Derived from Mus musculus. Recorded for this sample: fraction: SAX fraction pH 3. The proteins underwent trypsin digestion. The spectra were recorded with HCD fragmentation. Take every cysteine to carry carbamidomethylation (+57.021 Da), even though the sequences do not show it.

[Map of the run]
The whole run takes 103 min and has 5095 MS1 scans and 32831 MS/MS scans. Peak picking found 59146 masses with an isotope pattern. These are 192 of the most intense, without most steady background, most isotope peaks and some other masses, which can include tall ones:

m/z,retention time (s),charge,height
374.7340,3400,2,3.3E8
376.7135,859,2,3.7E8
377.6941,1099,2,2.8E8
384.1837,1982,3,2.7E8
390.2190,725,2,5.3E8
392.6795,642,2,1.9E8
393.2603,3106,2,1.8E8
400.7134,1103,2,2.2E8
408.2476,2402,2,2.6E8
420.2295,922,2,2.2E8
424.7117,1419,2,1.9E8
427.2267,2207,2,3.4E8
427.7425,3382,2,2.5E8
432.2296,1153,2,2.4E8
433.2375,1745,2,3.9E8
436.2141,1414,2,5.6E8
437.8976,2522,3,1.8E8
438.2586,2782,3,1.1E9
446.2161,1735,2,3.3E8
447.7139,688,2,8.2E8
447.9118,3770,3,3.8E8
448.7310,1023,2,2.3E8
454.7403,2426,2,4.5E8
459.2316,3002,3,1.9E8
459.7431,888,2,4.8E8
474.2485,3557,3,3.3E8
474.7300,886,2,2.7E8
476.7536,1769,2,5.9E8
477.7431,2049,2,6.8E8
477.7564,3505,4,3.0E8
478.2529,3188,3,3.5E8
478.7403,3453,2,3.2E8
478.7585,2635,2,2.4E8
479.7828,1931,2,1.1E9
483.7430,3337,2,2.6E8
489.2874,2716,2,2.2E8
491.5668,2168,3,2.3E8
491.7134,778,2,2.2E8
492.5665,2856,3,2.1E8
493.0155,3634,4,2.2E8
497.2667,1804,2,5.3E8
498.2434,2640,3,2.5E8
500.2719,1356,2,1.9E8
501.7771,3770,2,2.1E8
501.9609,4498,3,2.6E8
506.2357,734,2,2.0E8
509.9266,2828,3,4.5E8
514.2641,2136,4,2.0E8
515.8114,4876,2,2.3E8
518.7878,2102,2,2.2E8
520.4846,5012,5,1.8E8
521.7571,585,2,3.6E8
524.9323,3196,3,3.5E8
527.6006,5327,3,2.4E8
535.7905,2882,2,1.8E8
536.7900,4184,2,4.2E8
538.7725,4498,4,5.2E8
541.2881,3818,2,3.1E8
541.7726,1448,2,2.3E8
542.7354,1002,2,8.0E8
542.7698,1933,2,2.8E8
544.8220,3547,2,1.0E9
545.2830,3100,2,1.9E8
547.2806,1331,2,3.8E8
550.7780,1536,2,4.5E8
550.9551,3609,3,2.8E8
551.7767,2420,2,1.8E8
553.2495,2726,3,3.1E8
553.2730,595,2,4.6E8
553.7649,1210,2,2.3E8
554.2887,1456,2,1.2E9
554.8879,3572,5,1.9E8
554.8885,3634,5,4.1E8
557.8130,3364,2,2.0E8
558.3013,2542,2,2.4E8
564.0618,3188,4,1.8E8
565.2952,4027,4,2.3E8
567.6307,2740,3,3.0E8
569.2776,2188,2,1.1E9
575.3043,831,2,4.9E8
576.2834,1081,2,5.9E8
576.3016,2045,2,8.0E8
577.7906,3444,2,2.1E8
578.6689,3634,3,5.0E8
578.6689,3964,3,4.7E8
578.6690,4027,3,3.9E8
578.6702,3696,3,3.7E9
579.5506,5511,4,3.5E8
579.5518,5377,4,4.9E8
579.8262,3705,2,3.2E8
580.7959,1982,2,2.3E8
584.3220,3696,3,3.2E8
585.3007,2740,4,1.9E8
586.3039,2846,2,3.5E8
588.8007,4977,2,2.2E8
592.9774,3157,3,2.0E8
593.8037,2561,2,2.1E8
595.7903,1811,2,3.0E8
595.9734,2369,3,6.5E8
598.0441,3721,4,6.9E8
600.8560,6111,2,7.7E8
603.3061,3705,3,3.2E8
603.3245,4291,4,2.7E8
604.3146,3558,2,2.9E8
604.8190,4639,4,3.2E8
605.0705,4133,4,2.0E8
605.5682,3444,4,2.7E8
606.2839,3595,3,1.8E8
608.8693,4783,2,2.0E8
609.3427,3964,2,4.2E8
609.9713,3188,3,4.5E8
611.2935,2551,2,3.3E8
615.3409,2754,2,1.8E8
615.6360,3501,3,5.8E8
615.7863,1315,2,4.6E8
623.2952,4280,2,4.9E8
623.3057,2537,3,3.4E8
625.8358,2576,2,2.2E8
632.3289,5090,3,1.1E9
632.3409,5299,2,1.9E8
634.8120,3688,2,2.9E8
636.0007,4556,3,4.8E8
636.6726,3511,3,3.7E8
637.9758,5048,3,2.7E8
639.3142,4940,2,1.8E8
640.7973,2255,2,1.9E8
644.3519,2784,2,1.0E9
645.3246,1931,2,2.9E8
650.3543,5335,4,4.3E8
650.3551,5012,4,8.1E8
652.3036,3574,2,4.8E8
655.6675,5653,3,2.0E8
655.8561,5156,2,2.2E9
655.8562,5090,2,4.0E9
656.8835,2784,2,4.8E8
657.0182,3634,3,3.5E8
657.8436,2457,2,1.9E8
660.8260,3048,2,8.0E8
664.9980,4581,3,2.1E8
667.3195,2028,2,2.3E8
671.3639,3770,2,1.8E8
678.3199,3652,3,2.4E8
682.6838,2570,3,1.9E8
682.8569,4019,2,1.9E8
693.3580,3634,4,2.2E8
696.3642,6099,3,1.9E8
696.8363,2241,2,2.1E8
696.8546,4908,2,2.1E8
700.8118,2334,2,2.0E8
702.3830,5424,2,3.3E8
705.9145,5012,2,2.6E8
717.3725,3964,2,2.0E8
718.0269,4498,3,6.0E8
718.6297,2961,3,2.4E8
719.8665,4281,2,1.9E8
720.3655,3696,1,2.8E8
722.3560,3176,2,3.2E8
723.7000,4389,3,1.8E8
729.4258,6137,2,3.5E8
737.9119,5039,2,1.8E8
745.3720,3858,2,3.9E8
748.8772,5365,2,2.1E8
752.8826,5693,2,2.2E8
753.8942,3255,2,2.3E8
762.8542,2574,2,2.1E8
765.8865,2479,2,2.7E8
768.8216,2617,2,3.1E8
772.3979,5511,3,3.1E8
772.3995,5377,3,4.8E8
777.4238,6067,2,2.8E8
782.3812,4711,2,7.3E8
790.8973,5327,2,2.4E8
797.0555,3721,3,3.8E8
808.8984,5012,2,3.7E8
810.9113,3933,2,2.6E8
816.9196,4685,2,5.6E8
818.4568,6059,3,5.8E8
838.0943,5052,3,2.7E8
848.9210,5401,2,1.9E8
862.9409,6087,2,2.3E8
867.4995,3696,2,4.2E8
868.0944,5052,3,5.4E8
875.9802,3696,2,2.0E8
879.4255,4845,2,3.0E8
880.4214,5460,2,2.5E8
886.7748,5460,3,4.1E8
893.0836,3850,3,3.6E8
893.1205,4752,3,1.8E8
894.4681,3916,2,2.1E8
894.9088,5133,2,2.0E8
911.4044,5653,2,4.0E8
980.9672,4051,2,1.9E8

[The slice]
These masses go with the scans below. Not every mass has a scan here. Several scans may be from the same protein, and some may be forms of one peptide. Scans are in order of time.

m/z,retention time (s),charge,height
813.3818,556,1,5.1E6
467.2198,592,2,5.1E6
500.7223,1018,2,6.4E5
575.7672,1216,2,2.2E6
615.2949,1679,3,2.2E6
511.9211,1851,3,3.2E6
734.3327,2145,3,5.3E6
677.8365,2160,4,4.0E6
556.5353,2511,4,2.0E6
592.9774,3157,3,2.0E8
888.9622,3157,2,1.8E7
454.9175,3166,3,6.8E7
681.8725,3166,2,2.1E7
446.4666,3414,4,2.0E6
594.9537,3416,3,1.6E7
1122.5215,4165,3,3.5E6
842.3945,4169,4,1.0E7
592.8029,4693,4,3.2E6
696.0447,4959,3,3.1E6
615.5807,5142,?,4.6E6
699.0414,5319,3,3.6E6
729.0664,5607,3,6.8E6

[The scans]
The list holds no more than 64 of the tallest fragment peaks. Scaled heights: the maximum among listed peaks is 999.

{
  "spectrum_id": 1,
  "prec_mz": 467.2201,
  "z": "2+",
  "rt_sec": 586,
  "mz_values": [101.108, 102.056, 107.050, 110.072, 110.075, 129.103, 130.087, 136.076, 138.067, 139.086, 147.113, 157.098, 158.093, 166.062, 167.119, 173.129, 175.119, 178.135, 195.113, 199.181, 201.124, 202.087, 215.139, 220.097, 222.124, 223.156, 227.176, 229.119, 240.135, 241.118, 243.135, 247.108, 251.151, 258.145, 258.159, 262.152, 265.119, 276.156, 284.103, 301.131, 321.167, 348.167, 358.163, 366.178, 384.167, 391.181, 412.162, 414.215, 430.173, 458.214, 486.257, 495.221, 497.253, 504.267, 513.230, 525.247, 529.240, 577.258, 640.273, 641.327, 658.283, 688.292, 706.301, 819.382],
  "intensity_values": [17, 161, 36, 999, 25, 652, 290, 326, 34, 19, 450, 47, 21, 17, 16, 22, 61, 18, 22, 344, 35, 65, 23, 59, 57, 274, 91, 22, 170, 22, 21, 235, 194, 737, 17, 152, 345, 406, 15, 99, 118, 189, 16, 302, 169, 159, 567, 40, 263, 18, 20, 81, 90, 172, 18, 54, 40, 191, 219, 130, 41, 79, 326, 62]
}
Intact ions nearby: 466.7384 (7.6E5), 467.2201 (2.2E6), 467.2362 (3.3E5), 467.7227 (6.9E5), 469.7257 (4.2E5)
Peptide: EYHIDEK 0.99
Matched peaks: immonium H = 110.072 | y2-H2O = 258.145 | y1-H2O = 129.103 | b3-H2O = 412.162 | y1 = 147.113 | y2 = 276.156 | a2 = 265.119 | immonium Y = 136.076 | internal-HID = 366.178 | y1-NH3 = 130.087 | internal-HI-CO = 223.156 | b3 = 430.173 | b5-H2O = 640.273 | internal-HI = 251.151 | y4 = 504.267 | a1 = 102.056 | y3 = 391.181 | y5 = 641.327 | y5^2 = 321.167 | internal-YH = 301.131 | internal-HIDE = 495.221 | b4-H2O = 525.247 | b5 = 658.283 | internal-YHID = 529.240 | internal-YHI = 414.215 | internal-ID-CO = 201.124 | internal-ID = 229.119 | y4-H2O = 486.257 | precursor-H2O^2 = 458.214 | immonium K = 101.108 | internal-IDE = 358.163

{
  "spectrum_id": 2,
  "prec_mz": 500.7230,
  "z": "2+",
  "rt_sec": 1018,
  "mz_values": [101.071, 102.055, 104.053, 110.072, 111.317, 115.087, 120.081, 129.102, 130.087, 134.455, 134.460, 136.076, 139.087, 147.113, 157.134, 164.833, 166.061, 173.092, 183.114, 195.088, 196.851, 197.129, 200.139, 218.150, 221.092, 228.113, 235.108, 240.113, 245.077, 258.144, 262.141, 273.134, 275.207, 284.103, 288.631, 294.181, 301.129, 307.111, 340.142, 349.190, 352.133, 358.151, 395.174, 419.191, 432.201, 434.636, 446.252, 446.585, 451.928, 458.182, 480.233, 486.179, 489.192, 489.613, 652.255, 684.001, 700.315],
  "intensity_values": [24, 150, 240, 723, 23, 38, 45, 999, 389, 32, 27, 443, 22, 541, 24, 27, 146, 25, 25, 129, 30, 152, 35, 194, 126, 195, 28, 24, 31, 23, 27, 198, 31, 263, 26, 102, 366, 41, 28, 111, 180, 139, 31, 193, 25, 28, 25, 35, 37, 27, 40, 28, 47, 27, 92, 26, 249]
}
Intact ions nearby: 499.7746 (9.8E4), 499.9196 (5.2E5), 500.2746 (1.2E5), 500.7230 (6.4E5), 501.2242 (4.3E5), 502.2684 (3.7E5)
Peptide: YHGYMMAK 0.99
Matched peaks: y1-H2O = 129.102 | immonium H = 110.072 | y1 = 147.113 | immonium Y = 136.076 | y1-NH3 = 130.087 | b2 = 301.129 | y6 = 700.315 | immonium M = 104.053 | a2 = 273.134 | y2 = 218.150 | y7^2 = 419.191 | internal-GYM = 352.133 | b3 = 358.151 | internal-HG = 195.088 | internal-GY = 221.092 | y3 = 349.190 | b5 = 652.255 | internal-HGYM = 489.192 | y4 = 480.233 | y2-H2O = 200.139 | b3-H2O = 340.142

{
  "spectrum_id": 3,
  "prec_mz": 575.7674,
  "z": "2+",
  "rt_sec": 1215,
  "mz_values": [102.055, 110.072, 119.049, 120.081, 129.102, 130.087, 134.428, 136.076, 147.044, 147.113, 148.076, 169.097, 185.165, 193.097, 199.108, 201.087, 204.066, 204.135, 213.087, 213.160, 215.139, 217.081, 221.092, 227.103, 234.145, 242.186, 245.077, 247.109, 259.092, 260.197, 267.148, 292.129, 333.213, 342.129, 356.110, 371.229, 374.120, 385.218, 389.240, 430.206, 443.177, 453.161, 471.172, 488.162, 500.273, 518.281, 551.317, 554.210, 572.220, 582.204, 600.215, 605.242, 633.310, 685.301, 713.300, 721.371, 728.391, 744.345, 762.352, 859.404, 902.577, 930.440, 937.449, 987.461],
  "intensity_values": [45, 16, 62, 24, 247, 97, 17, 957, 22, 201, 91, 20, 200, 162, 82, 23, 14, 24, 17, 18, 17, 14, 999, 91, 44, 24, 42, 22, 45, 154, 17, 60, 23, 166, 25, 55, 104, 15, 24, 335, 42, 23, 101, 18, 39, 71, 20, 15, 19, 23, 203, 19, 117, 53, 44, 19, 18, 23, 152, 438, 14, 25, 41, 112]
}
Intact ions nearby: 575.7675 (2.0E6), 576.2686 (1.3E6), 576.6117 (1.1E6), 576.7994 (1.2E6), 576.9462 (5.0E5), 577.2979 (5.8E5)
Peptide: YGAPEDEELK 0.99
Matched peaks: b2 = 221.092 | immonium Y = 136.076 | y7 = 859.404 | y7^2 = 430.206 | y1-H2O = 129.102 | internal-PEDEE = 600.215 | y1 = 147.113 | internal-PED = 342.129 | a2 = 193.097 | y2 = 260.197 | y6 = 762.352 | y5 = 633.310 | y9 = 987.461 | internal-EDE = 374.120 | internal-PEDE = 471.172 | y1-NH3 = 130.087 | internal-PE = 227.103 | internal-PE-CO = 199.108 | y4 = 518.281 | b3 = 292.129 | y3-H2O = 371.229 | immonium E = 102.055 | internal-EE = 259.092 | internal-PEDEEL = 713.300 | internal-ED = 245.077 | y4-H2O = 500.273 | y8 = 930.440 | internal-EDE-H2O = 356.110 | y3 = 389.240 | y2-H2O = 242.186 | y6-H2O = 744.345 | internal-AP = 169.097 | internal-ED-CO = 217.081

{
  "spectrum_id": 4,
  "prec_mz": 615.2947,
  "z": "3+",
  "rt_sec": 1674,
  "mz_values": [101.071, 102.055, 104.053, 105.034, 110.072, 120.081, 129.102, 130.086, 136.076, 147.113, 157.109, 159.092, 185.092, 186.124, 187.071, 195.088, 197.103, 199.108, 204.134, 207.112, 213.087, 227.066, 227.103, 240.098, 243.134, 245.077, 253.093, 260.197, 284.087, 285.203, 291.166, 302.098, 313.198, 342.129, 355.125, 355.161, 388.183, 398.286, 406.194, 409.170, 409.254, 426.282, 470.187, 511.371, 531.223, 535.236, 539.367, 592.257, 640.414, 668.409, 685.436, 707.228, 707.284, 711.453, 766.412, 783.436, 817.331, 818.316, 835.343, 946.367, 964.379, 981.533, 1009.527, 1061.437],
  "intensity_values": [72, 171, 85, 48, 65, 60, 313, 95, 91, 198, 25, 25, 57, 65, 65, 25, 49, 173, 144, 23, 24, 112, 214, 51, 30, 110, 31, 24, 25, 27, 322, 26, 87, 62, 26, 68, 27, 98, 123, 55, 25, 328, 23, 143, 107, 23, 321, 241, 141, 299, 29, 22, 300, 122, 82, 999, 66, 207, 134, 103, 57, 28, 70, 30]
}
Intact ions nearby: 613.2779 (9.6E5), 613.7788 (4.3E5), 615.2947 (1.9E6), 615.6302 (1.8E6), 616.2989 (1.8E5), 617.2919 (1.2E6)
Peptide: RGVLLEDPEQDGEDSGK 0.99
Matched peaks: b7 = 783.436 | b4 = 426.282 | y3 = 291.166 | b5 = 539.367 | y1-H2O = 129.102 | y7 = 707.284 | b6 = 668.409 | y6 = 592.257 | internal-PE = 227.103 | y8-NH3 = 818.316 | y1 = 147.113 | internal-PE-CO = 199.108 | immonium E = 102.055 | y2 = 204.134 | a5 = 511.371 | a6 = 640.414 | y8 = 835.343 | y4 = 406.194 | internal-ED-H2O = 227.066 | internal-ED = 245.077 | y10^2 = 531.223 | y9-H2O = 946.367 | a4 = 398.286 | y1-NH3 = 130.086 | b3 = 313.198 | b7-NH3 = 766.412 | immonium Q = 101.071 | b9 = 1009.527 | internal-PEQ = 355.161 | y8-H2O = 817.331 | internal-GE = 187.071 | y2-H2O = 186.124 | internal-EDP = 342.129 | internal-DP-CO = 185.092 | y9 = 964.379 | y8-H2O^2 = 409.170 | b2-NH3 = 197.103 | internal-LE = 243.134 | y10 = 1061.437 | a9 = 981.533 | y4-H2O = 388.183 | a3 = 285.203 | internal-DGE = 302.098 | y4-NH3^2 = 195.088 | b4-NH3 = 409.254 | internal-DGE-H2O = 284.087 | internal-DP = 213.087 | y5 = 535.236 | internal-DPEQ = 470.187

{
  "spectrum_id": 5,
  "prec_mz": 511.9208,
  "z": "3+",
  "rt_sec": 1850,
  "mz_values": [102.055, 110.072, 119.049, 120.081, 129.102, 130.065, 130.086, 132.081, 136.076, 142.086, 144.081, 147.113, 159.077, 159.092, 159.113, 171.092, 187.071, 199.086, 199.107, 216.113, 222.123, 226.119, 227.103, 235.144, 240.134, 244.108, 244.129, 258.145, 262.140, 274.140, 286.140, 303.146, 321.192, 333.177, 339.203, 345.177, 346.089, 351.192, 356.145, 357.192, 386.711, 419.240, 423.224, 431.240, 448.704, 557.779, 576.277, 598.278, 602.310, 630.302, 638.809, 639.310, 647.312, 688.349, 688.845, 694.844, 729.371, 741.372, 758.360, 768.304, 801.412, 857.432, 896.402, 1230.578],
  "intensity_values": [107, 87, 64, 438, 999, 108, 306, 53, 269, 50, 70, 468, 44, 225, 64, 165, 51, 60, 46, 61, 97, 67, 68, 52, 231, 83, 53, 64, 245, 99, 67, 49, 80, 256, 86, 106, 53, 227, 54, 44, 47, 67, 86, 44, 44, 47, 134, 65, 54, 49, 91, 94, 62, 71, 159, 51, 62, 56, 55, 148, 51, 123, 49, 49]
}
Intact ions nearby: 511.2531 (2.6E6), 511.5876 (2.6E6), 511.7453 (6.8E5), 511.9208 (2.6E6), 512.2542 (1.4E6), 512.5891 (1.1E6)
Peptide: [Gln->pyro-Glu]-QKVGELKDDDFEK 0.99
Matched peaks: y1-H2O = 129.102 | y1 = 147.113 | immonium F = 120.081 | y1-NH3 = 130.086 | b2 = 240.134 | y6 = 768.304 | immonium E = 102.055 | b2-H2O = 222.123 | y11-H2O^2+i = 639.310 | y11-H2O^2 = 638.809 | y3 = 423.224 | b3 = 339.203 | b3-H2O = 321.192 | internal-VGE = 286.140 | y10^2 = 598.278 | y2-H2O = 258.145 | internal-DDD = 346.089 | y7 = 896.402 | y7^2 = 448.704

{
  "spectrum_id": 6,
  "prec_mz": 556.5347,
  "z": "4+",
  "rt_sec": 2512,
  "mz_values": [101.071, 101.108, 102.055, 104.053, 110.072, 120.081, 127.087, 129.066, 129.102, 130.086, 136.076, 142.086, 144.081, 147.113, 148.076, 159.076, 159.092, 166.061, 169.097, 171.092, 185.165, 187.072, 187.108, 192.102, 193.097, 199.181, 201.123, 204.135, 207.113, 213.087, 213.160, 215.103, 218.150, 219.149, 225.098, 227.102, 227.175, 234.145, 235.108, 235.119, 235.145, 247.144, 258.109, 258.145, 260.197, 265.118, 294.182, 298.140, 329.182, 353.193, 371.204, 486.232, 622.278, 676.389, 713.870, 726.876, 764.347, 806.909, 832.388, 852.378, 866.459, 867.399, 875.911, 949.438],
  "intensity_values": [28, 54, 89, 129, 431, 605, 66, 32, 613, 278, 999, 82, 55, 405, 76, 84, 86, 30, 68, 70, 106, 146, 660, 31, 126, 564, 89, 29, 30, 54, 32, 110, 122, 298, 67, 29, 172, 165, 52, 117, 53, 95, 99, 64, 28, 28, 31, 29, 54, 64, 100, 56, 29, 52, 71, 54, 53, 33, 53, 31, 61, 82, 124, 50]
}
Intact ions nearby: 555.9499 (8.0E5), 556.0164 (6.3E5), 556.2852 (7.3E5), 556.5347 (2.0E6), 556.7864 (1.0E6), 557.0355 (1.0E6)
Peptide: IIVFSACRMPPSHQLDHSK 0.90
Matched peaks: y1-H2O = 129.102 | immonium F = 120.081 | a2 = 199.181 | immonium H = 110.072 | y1 = 147.113 | y1-NH3 = 130.086 | b2 = 227.175 | y2 = 234.145 | immonium M = 104.053 | y15^2 = 875.911 | y3 = 371.204 | y15-NH3^2 = 867.399 | y3-H2O = 353.193 | y4 = 486.232 | immonium K = 101.108 | y14^2 = 832.388 | y4-NH3^2 = 235.108 | y16^2 = 949.438 | immonium Q = 101.071

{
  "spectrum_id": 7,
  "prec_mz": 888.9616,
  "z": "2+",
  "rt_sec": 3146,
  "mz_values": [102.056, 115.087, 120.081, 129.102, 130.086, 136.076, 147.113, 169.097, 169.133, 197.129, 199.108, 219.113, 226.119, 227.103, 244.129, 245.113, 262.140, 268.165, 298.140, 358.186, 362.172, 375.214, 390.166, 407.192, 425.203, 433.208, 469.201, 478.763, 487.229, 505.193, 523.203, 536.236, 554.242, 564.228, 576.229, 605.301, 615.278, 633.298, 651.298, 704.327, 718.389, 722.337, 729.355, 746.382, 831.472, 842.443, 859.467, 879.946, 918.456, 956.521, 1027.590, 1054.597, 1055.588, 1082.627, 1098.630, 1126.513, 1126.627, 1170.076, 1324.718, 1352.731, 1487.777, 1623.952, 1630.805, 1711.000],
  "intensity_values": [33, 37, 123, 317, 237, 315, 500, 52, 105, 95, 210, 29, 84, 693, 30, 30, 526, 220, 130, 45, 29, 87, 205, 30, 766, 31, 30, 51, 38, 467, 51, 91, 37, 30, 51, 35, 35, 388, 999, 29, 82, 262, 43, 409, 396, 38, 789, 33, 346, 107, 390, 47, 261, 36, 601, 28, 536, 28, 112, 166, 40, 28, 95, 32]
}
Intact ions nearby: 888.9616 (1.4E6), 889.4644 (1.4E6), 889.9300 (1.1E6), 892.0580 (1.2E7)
Peptide: FAREEIIPVAPEYDK 0.99
Matched peaks: y5 = 651.298 | b7 = 859.467 | y3 = 425.203 | internal-PE = 227.103 | a10 = 1098.630 | b10 = 1126.627 | y2 = 262.140 | y1 = 147.113 | internal-PEYD = 505.193 | b6 = 746.382 | a7 = 831.472 | a9 = 1027.590 | b5 = 633.298 | y8 = 918.456 | y1-H2O = 129.102 | immonium Y = 136.076 | y6 = 722.337 | b9 = 1055.588 | y1-NH3 = 130.086 | internal-PVA = 268.165 | internal-PE-CO = 199.108 | internal-PEY = 390.166 | b12 = 1352.731 | internal-APE = 298.140 | immonium F = 120.081 | a12 = 1324.718 | b8 = 956.521 | internal-PV-CO = 169.133 | b14 = 1630.805 | internal-PV = 197.129 | y4-H2O = 536.236 | b3 = 375.214 | a6 = 718.389 | internal-AP = 169.097 | b8^2 = 478.763 | b3-NH3 = 358.186 | b6-NH3 = 729.355 | b7-NH3 = 842.443 | b4-NH3 = 487.229 | y4 = 554.242 | a5 = 605.301 | immonium E = 102.056 | y3-H2O = 407.192 | y2-NH3 = 245.113 | y2-H2O = 244.129 | b2 = 219.113 | y6-H2O = 704.327

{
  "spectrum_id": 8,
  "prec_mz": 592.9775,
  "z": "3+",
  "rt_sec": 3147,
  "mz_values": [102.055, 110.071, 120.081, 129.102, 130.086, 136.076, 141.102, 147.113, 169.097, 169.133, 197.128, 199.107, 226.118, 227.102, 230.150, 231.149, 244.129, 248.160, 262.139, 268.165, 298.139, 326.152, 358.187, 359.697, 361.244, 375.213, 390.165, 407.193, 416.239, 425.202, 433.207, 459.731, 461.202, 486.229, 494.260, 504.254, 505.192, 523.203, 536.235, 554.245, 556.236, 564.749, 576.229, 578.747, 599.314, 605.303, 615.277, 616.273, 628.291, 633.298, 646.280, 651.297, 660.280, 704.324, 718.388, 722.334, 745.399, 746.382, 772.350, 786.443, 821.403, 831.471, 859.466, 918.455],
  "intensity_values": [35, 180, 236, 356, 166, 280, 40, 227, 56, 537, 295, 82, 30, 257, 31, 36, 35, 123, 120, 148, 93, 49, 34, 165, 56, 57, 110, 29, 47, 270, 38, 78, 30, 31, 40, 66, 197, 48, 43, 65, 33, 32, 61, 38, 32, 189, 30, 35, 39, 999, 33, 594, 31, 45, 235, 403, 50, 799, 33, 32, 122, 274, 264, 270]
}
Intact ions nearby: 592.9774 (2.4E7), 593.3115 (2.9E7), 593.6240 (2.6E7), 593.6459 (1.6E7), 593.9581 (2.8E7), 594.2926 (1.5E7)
The same neutral mass as scan 7, at another charge and at about the same time. Shared peaks include that scan's b7, y1, y2, y3, y4, y5, y6 and y8.
Peptide: FAREEIIPVAPEYDK 0.99
Matched peaks: b5 = 633.298 | b6 = 746.382 | y5 = 651.297 | internal-PV-CO = 169.133 | y6 = 722.334 | y1-H2O = 129.102 | internal-PV = 197.128 | immonium Y = 136.076 | a7 = 831.471 | y3 = 425.202 | y8 = 918.455 | b7 = 859.466 | internal-PE = 227.102 | immonium F = 120.081 | a6 = 718.388 | y1 = 147.113 | internal-PEYD = 505.192 | a5 = 605.303 | y1-NH3 = 130.086 | internal-PVA = 268.165 | y7 = 821.403 | y2 = 262.139 | internal-PEY = 390.165 | internal-APE = 298.139 | internal-PE-CO = 199.107 | y8^2 = 459.731 | b4 = 504.254 | y4 = 554.245 | b3 = 375.213 | internal-AP = 169.097 | y5^2 = 326.152 | y6-H2O = 704.324 | y4-H2O = 536.235 | internal-AP-CO = 141.102 | internal-PVAPE = 494.260 | y2-H2O = 244.129 | b5-NH3 = 616.273 | immonium E = 102.055 | b3-NH3 = 358.187 | internal-AREE = 486.229 | internal-APEY = 461.202 | y3-H2O = 407.193

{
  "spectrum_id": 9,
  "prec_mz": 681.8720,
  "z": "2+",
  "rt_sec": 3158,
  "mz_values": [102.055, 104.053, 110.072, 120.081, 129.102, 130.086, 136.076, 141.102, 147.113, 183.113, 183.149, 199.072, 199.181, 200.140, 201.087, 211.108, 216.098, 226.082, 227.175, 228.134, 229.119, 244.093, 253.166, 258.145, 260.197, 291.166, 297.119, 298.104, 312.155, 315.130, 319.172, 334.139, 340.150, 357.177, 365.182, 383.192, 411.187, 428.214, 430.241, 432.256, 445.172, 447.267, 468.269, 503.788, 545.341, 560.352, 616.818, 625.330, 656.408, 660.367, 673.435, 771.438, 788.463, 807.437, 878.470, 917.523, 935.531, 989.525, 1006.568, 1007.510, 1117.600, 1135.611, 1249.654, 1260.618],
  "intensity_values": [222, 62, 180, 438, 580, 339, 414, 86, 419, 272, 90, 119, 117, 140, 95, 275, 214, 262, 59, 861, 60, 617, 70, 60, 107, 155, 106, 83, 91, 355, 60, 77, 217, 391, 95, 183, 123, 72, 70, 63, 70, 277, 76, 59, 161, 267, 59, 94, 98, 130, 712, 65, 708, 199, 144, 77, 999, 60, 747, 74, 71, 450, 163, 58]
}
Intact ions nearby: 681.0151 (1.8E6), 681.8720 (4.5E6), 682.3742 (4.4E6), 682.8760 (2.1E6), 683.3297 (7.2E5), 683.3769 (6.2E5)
Peptide: INEAFDLLRSGK 0.99
Matched peaks: y8 = 935.531 | b2 = 228.134 | y9 = 1006.568 | y6 = 673.435 | y7 = 788.463 | internal-NE = 244.093 | y1-H2O = 129.102 | y10 = 1135.611 | immonium F = 120.081 | y1 = 147.113 | b3 = 357.177 | internal-NEA = 315.130 | y1-NH3 = 130.086 | y4 = 447.267 | b2-NH3 = 211.108 | y5 = 560.352 | internal-NE-H2O = 226.082 | immonium E = 102.055 | b3-NH3 = 340.150 | internal-NE-CO = 216.098 | y11 = 1249.654 | y3 = 291.166 | a2 = 200.140 | b4-NH3 = 411.187 | internal-LL-CO = 199.181 | internal-NEA-H2O = 297.119 | y6-NH3 = 656.408 | internal-EA = 201.087 | y11^2 = 625.330 | internal-AFD = 334.139 | y8-H2O = 917.523 | y8^2 = 468.269 | b4 = 428.214 | y10-H2O = 1117.600 | y4-NH3 = 430.241 | y7-NH3 = 771.438 | internal-DL = 229.119 | y9^2 = 503.788 | internal-LL = 227.175 | y11-NH3^2 = 616.818

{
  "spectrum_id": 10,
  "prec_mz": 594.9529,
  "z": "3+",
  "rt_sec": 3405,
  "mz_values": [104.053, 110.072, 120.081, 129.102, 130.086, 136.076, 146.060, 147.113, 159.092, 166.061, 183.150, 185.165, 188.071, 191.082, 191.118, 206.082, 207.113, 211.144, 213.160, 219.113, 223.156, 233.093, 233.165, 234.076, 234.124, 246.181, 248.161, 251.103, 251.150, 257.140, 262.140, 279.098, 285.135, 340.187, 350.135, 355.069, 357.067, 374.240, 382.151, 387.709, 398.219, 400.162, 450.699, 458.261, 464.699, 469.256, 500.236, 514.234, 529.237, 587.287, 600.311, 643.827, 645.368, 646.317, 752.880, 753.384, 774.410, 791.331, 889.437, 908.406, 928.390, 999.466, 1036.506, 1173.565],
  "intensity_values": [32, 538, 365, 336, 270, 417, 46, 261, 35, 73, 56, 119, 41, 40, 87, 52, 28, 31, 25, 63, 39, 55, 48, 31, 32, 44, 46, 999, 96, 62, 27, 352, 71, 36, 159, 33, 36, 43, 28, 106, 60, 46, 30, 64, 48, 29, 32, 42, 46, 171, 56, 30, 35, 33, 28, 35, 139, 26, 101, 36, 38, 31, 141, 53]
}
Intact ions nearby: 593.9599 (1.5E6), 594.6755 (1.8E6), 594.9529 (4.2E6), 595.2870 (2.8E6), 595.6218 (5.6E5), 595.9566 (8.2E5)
Peptide: DYAFIHFDERDGAVK 0.99
Matched peaks: a2 = 251.103 | immonium H = 110.072 | immonium Y = 136.076 | immonium F = 120.081 | b2 = 279.098 | y1-H2O = 129.102 | y1-NH3 = 130.086 | y1 = 147.113 | y10^2 = 587.287 | b3 = 350.135 | y9 = 1036.506 | y7 = 774.410 | y7^2 = 387.709 | y8 = 889.437 | internal-IH = 251.150 | internal-AF-CO = 191.118 | internal-HF = 285.135 | internal-AF = 219.113 | internal-HF-CO = 257.140 | internal-FIH = 398.219 | y10 = 1173.565 | internal-HFD = 400.162 | y2 = 246.181 | y4 = 374.240 | internal-IH-CO = 223.156 | y13^2+i = 753.384 | y6 = 645.368 | y11^2 = 643.827 | internal-AFIH = 469.256 | y13^2 = 752.880

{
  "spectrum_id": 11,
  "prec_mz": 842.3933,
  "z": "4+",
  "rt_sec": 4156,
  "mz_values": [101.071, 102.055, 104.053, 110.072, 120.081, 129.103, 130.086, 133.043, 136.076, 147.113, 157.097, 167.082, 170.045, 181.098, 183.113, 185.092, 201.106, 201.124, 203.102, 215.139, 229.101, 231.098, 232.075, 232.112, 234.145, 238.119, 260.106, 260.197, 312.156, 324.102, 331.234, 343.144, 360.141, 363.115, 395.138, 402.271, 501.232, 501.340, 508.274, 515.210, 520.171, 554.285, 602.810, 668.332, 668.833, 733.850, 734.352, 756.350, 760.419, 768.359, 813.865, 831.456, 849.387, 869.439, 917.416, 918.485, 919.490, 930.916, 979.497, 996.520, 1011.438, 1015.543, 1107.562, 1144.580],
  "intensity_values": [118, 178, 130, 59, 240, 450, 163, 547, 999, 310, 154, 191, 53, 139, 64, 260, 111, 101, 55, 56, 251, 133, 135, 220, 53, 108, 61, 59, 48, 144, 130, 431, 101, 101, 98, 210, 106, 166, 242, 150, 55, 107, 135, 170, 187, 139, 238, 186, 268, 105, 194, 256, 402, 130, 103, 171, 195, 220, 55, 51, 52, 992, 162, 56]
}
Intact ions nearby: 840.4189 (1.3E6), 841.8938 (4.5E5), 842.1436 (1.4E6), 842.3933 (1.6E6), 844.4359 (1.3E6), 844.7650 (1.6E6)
Peptide: KYLGRMTEQPMMCAYCVTEPSAGSDVAAIK at M+2 0.99
Matched peaks: immonium Y = 136.076 | y11 = 1015.543 | immonium C(cam) = 133.043 | y1-H2O = 129.103 | b14^2 = 849.387 | y1 = 147.113 | y8 = 760.419 | internal-PS = 185.092 | y9 = 831.456 | internal-PM = 229.101 | y11^2 = 508.274 | b12^2+i = 734.352 | internal-CV-CO = 232.112 | b15^2 = 930.916 | y4 = 402.271 | y10+i = 919.490 | b13^2 = 813.865 | internal-PS-H2O = 167.082 | b11^2+i = 668.833 | immonium E = 102.055 | y10 = 918.485 | b11^2 = 668.332 | y5 = 501.340 | y1-NH3 = 130.086 | b9 = 1107.562 | internal-PS-CO = 157.097 | internal-PSAGSD = 515.210 | internal-YC = 324.102 | b12^2 = 733.850 | b10^2 = 602.810 | internal-CA = 232.075 | internal-TE = 231.098 | immonium M = 104.053 | y3 = 331.234 | immonium Q = 101.071 | internal-PM-CO = 201.106 | b9^2 = 554.285 | internal-VT = 201.124 | internal-MCA = 363.115 | internal-PMM = 360.141 | internal-CAY = 395.138 | internal-VT-H2O = 183.113 | internal-CV = 260.106 | y2 = 260.197 | y12 = 1144.580 | internal-PMMC = 520.171 | b8 = 979.497 | internal-TE-CO = 203.102

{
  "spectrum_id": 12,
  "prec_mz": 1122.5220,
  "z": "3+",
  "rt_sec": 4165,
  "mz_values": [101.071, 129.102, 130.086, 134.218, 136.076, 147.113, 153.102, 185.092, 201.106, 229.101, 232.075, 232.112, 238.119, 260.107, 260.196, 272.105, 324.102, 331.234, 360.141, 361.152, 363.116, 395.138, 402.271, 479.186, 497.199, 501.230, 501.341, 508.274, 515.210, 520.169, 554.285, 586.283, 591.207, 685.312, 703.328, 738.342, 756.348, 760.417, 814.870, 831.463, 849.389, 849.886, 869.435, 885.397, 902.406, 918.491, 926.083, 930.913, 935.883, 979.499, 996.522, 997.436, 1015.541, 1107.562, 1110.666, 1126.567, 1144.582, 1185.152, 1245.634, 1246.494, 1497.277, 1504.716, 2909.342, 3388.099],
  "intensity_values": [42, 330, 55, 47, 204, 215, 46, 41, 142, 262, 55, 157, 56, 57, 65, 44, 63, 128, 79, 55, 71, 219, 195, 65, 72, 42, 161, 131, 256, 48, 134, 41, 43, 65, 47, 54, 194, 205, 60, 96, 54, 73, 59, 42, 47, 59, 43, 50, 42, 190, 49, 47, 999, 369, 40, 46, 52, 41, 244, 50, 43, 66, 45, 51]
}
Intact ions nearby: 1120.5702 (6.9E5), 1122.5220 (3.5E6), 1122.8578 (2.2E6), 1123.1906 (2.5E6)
Peptide: KYLGRMTEQPMMCAYCVTEPSAGSDVAAIK at M+1 0.99
Matched peaks: y11 = 1015.541 | b9 = 1107.562 | y1-H2O = 129.102 | internal-PM = 229.101 | internal-PSAGSD = 515.210 | y13 = 1245.634 | internal-CAY = 395.138 | y1 = 147.113 | y8 = 760.417 | immonium Y = 136.076 | y4 = 402.271 | b8 = 979.499 | y5 = 501.341 | internal-CV-CO = 232.112 | internal-PM-CO = 201.106 | b9^2 = 554.285 | y11^2 = 508.274 | y3 = 331.234 | y9 = 831.463 | internal-PMM = 360.141 | b14^2+i = 849.886 | internal-MCA = 363.116 | y15 = 1504.716 | y2 = 260.196 | internal-YC = 324.102 | y10 = 918.491 | internal-CV = 260.107 | y1-NH3 = 130.086 | internal-CVT = 361.152 | internal-CA = 232.075 | b14^2 = 849.389 | y12 = 1144.582 | b15^2 = 930.913 | internal-PMMC = 520.169 | y12-H2O = 1126.567 | internal-PMMCA = 591.207 | immonium Q = 101.071 | internal-PS = 185.092

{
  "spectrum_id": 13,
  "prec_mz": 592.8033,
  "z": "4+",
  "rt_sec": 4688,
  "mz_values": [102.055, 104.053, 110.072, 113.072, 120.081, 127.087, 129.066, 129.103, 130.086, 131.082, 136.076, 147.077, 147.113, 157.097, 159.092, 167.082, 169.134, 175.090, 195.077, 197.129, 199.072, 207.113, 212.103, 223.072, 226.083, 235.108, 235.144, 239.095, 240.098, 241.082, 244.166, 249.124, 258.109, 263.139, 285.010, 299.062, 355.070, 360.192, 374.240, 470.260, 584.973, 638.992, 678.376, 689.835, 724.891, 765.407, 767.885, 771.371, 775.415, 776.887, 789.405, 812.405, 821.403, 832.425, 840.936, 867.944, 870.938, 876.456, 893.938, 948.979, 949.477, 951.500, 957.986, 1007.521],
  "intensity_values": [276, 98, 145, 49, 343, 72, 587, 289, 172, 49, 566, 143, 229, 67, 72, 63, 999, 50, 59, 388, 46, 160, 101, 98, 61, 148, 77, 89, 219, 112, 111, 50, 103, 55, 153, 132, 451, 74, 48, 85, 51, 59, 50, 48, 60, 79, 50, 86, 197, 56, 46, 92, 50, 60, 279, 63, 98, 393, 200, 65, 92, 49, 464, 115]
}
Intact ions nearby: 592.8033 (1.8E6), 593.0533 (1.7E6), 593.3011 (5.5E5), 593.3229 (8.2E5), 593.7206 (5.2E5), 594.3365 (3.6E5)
Peptide: EQPVYAMTGLRWGSFRDAGVK 0.90
Matched peaks: internal-PV-CO = 169.134 | internal-AG = 129.066 | immonium Y = 136.076 | y17^2 = 957.986 | y16^2 = 876.456 | internal-PV = 197.129 | immonium F = 120.081 | y1-H2O = 129.103 | y15^2 = 840.936 | a1 = 102.055 | y1 = 147.113 | b2-H2O = 240.098 | y14^2 = 775.415 | y1-NH3 = 130.086 | internal-YA-CO = 207.113 | internal-YA = 235.108 | y18^2 = 1007.521 | b2-NH3 = 241.082 | b2 = 258.109 | immonium M = 104.053 | y17-NH3^2 = 949.477 | internal-VY-CO = 235.144 | internal-PVY = 360.192 | immonium W = 159.092 | internal-GV = 157.097 | y17-H2O^2 = 948.979 | y16-NH3^2 = 867.944 | y15-NH3^2 = 832.425 | y13^2 = 724.891 | y17^3 = 638.992 | internal-VY = 263.139 | y4 = 374.240

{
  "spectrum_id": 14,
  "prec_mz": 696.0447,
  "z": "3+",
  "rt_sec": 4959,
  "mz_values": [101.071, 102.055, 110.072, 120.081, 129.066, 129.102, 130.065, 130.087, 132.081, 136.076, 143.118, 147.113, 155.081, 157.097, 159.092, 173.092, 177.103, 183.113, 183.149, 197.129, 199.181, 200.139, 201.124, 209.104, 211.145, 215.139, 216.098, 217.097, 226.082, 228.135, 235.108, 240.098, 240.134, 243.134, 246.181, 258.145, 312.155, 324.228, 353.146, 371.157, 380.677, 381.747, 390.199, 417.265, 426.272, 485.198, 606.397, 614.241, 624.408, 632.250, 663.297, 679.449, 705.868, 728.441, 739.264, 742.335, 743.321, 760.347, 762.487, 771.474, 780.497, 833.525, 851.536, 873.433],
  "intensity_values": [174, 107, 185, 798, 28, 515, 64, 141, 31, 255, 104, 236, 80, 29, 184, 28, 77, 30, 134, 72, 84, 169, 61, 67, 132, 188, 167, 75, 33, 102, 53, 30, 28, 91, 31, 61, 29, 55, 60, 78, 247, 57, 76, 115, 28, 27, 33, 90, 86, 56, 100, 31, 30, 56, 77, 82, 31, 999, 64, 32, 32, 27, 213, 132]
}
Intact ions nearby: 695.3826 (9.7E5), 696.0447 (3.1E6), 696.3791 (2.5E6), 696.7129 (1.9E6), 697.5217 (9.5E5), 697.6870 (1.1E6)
Peptide: NIKPLLTAFSQLPGSENEK 0.99
Matched peaks: y7 = 760.347 | immonium F = 120.081 | y1-H2O = 129.102 | y7^2 = 380.677 | y1 = 147.113 | b8 = 851.536 | internal-LT = 215.139 | immonium Q = 101.071 | a2 = 200.139 | internal-SQ = 216.098 | y1-NH3 = 130.087 | internal-PL-CO = 183.149 | internal-PL = 211.145 | y8 = 873.433 | b8-H2O^2 = 417.265 | immonium E = 102.055 | b2 = 228.135 | y6 = 663.297 | internal-PGSENE = 614.241 | y7-H2O = 742.335 | internal-PG = 155.081 | internal-PGSE = 371.157 | y3 = 390.199 | internal-FS-H2O = 217.097 | internal-LT-H2O = 197.129 | b7-H2O = 762.487 | y2-H2O = 258.145 | b7-H2O^2 = 381.747 | internal-PLL = 324.228 | internal-FS = 235.108 | b7 = 780.497 | b6 = 679.449 | y7-NH3 = 743.321 | internal-TA = 173.092 | b8^2 = 426.272 | b8-H2O = 833.525 | internal-PGSEN = 485.198

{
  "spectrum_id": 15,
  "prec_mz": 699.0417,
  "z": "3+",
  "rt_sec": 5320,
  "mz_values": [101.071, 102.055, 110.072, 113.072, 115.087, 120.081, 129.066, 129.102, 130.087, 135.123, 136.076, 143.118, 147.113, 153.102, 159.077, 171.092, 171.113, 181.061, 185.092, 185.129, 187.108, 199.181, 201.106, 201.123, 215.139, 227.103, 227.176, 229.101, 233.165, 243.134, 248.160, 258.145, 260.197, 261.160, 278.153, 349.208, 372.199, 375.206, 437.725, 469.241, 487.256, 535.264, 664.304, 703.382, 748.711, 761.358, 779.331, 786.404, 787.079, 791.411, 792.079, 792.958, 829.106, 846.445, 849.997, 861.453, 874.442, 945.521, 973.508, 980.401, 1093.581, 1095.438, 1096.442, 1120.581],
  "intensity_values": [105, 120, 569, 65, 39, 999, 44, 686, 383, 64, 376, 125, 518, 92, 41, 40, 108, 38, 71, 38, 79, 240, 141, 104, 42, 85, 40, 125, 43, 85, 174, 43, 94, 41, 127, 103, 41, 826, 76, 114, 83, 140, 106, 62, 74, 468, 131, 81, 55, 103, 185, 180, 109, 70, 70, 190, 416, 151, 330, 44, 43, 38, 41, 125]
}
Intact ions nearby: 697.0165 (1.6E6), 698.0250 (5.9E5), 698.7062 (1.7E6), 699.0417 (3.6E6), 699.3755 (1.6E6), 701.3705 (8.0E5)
Peptide: RSQYPEIVFLGTGSAIPMK at M+1 0.99
Matched peaks: immonium F = 120.081 | y3 = 375.206 | y1-H2O = 129.102 | y1 = 147.113 | b6 = 761.358 | b7 = 874.442 | y1-NH3 = 130.087 | immonium Y = 136.076 | b8 = 973.508 | y9 = 861.453 | a8 = 945.521 | internal-PM-CO = 201.106 | b4 = 535.264 | y2 = 278.153 | internal-LG-CO = 143.118 | internal-PM = 229.101 | b9 = 1120.581 | immonium E = 102.055 | internal-LG = 171.113 | immonium Q = 101.071 | internal-EI = 243.134 | internal-PE = 227.103 | b8^2 = 487.256 | b7^2 = 437.725 | a7 = 846.445 | y7 = 703.382 | internal-FL-CO = 233.165 | internal-EI-CO = 215.139 | internal-FL = 261.160 | b3 = 372.199 | internal-GT = 159.077 | internal-AI = 185.129

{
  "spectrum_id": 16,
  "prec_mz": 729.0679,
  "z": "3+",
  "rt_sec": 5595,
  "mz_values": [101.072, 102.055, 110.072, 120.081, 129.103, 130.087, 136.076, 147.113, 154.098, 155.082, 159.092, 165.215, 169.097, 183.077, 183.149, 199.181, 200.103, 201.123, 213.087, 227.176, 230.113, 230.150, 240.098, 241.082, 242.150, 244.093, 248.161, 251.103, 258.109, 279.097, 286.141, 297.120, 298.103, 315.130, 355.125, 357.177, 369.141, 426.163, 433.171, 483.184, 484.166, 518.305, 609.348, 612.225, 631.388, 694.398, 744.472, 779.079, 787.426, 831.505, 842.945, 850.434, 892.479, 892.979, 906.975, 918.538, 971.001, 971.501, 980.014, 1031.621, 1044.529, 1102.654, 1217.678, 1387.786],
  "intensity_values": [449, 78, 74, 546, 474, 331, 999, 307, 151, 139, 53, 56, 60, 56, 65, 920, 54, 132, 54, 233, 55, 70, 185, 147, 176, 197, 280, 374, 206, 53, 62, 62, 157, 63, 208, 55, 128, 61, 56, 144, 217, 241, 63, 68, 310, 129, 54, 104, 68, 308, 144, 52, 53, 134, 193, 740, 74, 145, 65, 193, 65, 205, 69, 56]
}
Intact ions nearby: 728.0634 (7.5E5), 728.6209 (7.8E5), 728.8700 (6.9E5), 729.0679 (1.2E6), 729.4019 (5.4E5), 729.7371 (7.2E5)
Peptide: IIQEQDAGLDALSSIISRQK 0.99
Matched peaks: a2 = 199.181 | y8 = 918.538 | y1-H2O = 129.103 | immonium Q = 101.072 | y1-NH3 = 130.087 | y5 = 631.388 | y7 = 831.505 | y1 = 147.113 | y4 = 518.305 | b2 = 227.176 | internal-QE = 258.109 | y10 = 1102.654 | internal-QD = 244.093 | y17-H2O^2 = 906.975 | y9 = 1031.621 | internal-QE-H2O = 240.098 | internal-IQ = 242.150 | y18-NH3^2 = 971.501 | y16-NH3^2 = 842.945 | internal-LS = 201.123 | y13^2 = 694.398 | immonium E = 102.055 | y18-H2O^2 = 971.001 | y11 = 1217.678 | y15^2 = 787.426 | y18^2 = 980.014 | y11^2 = 609.348 | internal-QDA = 315.130 | internal-GLD = 286.141 | y13 = 1387.786 | internal-DAGL = 357.177 | internal-QE-CO = 230.113 | y6 = 744.472

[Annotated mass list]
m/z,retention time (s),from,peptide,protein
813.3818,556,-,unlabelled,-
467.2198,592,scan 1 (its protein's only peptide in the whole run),EYHIDEK,Rad23a (rests on one peptide)
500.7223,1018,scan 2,YHGYMMAK,Dpp8
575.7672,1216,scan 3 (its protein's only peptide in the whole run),YGAPEDEELK,Tbce (rests on one peptide)
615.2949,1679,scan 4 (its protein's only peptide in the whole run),RGVLLEDPEQDGEDSGK,Phactr4 (rests on one peptide)
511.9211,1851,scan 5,[Gln->pyro-Glu]-QKVGELKDDDFEK,Map2k1
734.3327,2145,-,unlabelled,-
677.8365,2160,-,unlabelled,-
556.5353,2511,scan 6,IIVFSACRMPPSHQLDHSK,Arhgap1
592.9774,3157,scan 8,FAREEIIPVAPEYDK,Acadm
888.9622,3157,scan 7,FAREEIIPVAPEYDK,Acadm
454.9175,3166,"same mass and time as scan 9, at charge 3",INEAFDLLRSGK,Adh1
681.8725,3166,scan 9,INEAFDLLRSGK,Adh1
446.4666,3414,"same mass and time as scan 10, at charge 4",DYAFIHFDERDGAVK,Syncrip
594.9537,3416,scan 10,DYAFIHFDERDGAVK,Syncrip
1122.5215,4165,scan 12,KYLGRMTEQPMMCAYCVTEPSAGSDVAAIK at M+1,Acadm
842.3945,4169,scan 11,KYLGRMTEQPMMCAYCVTEPSAGSDVAAIK at M+2,Acadm
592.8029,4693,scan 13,EQPVYAMTGLRWGSFRDAGVK,Agk
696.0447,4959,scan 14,NIKPLLTAFSQLPGSENEK,Thoc1
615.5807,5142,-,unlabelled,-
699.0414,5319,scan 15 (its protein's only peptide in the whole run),RSQYPEIVFLGTGSAIPMK at M+1,Elac2 (rests on one peptide)
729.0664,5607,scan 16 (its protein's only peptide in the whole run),IIQEQDAGLDALSSIISRQK,Stx8 (rests on one peptide)

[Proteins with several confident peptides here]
- Scans 7, 8, 11 and 12: 2 peptides of Medium-chain specific acyl-CoA dehydrogenase, mitochondrial (Acadm, P45952). These scans cover residues 55-69 and 144-173 of its 421 residues.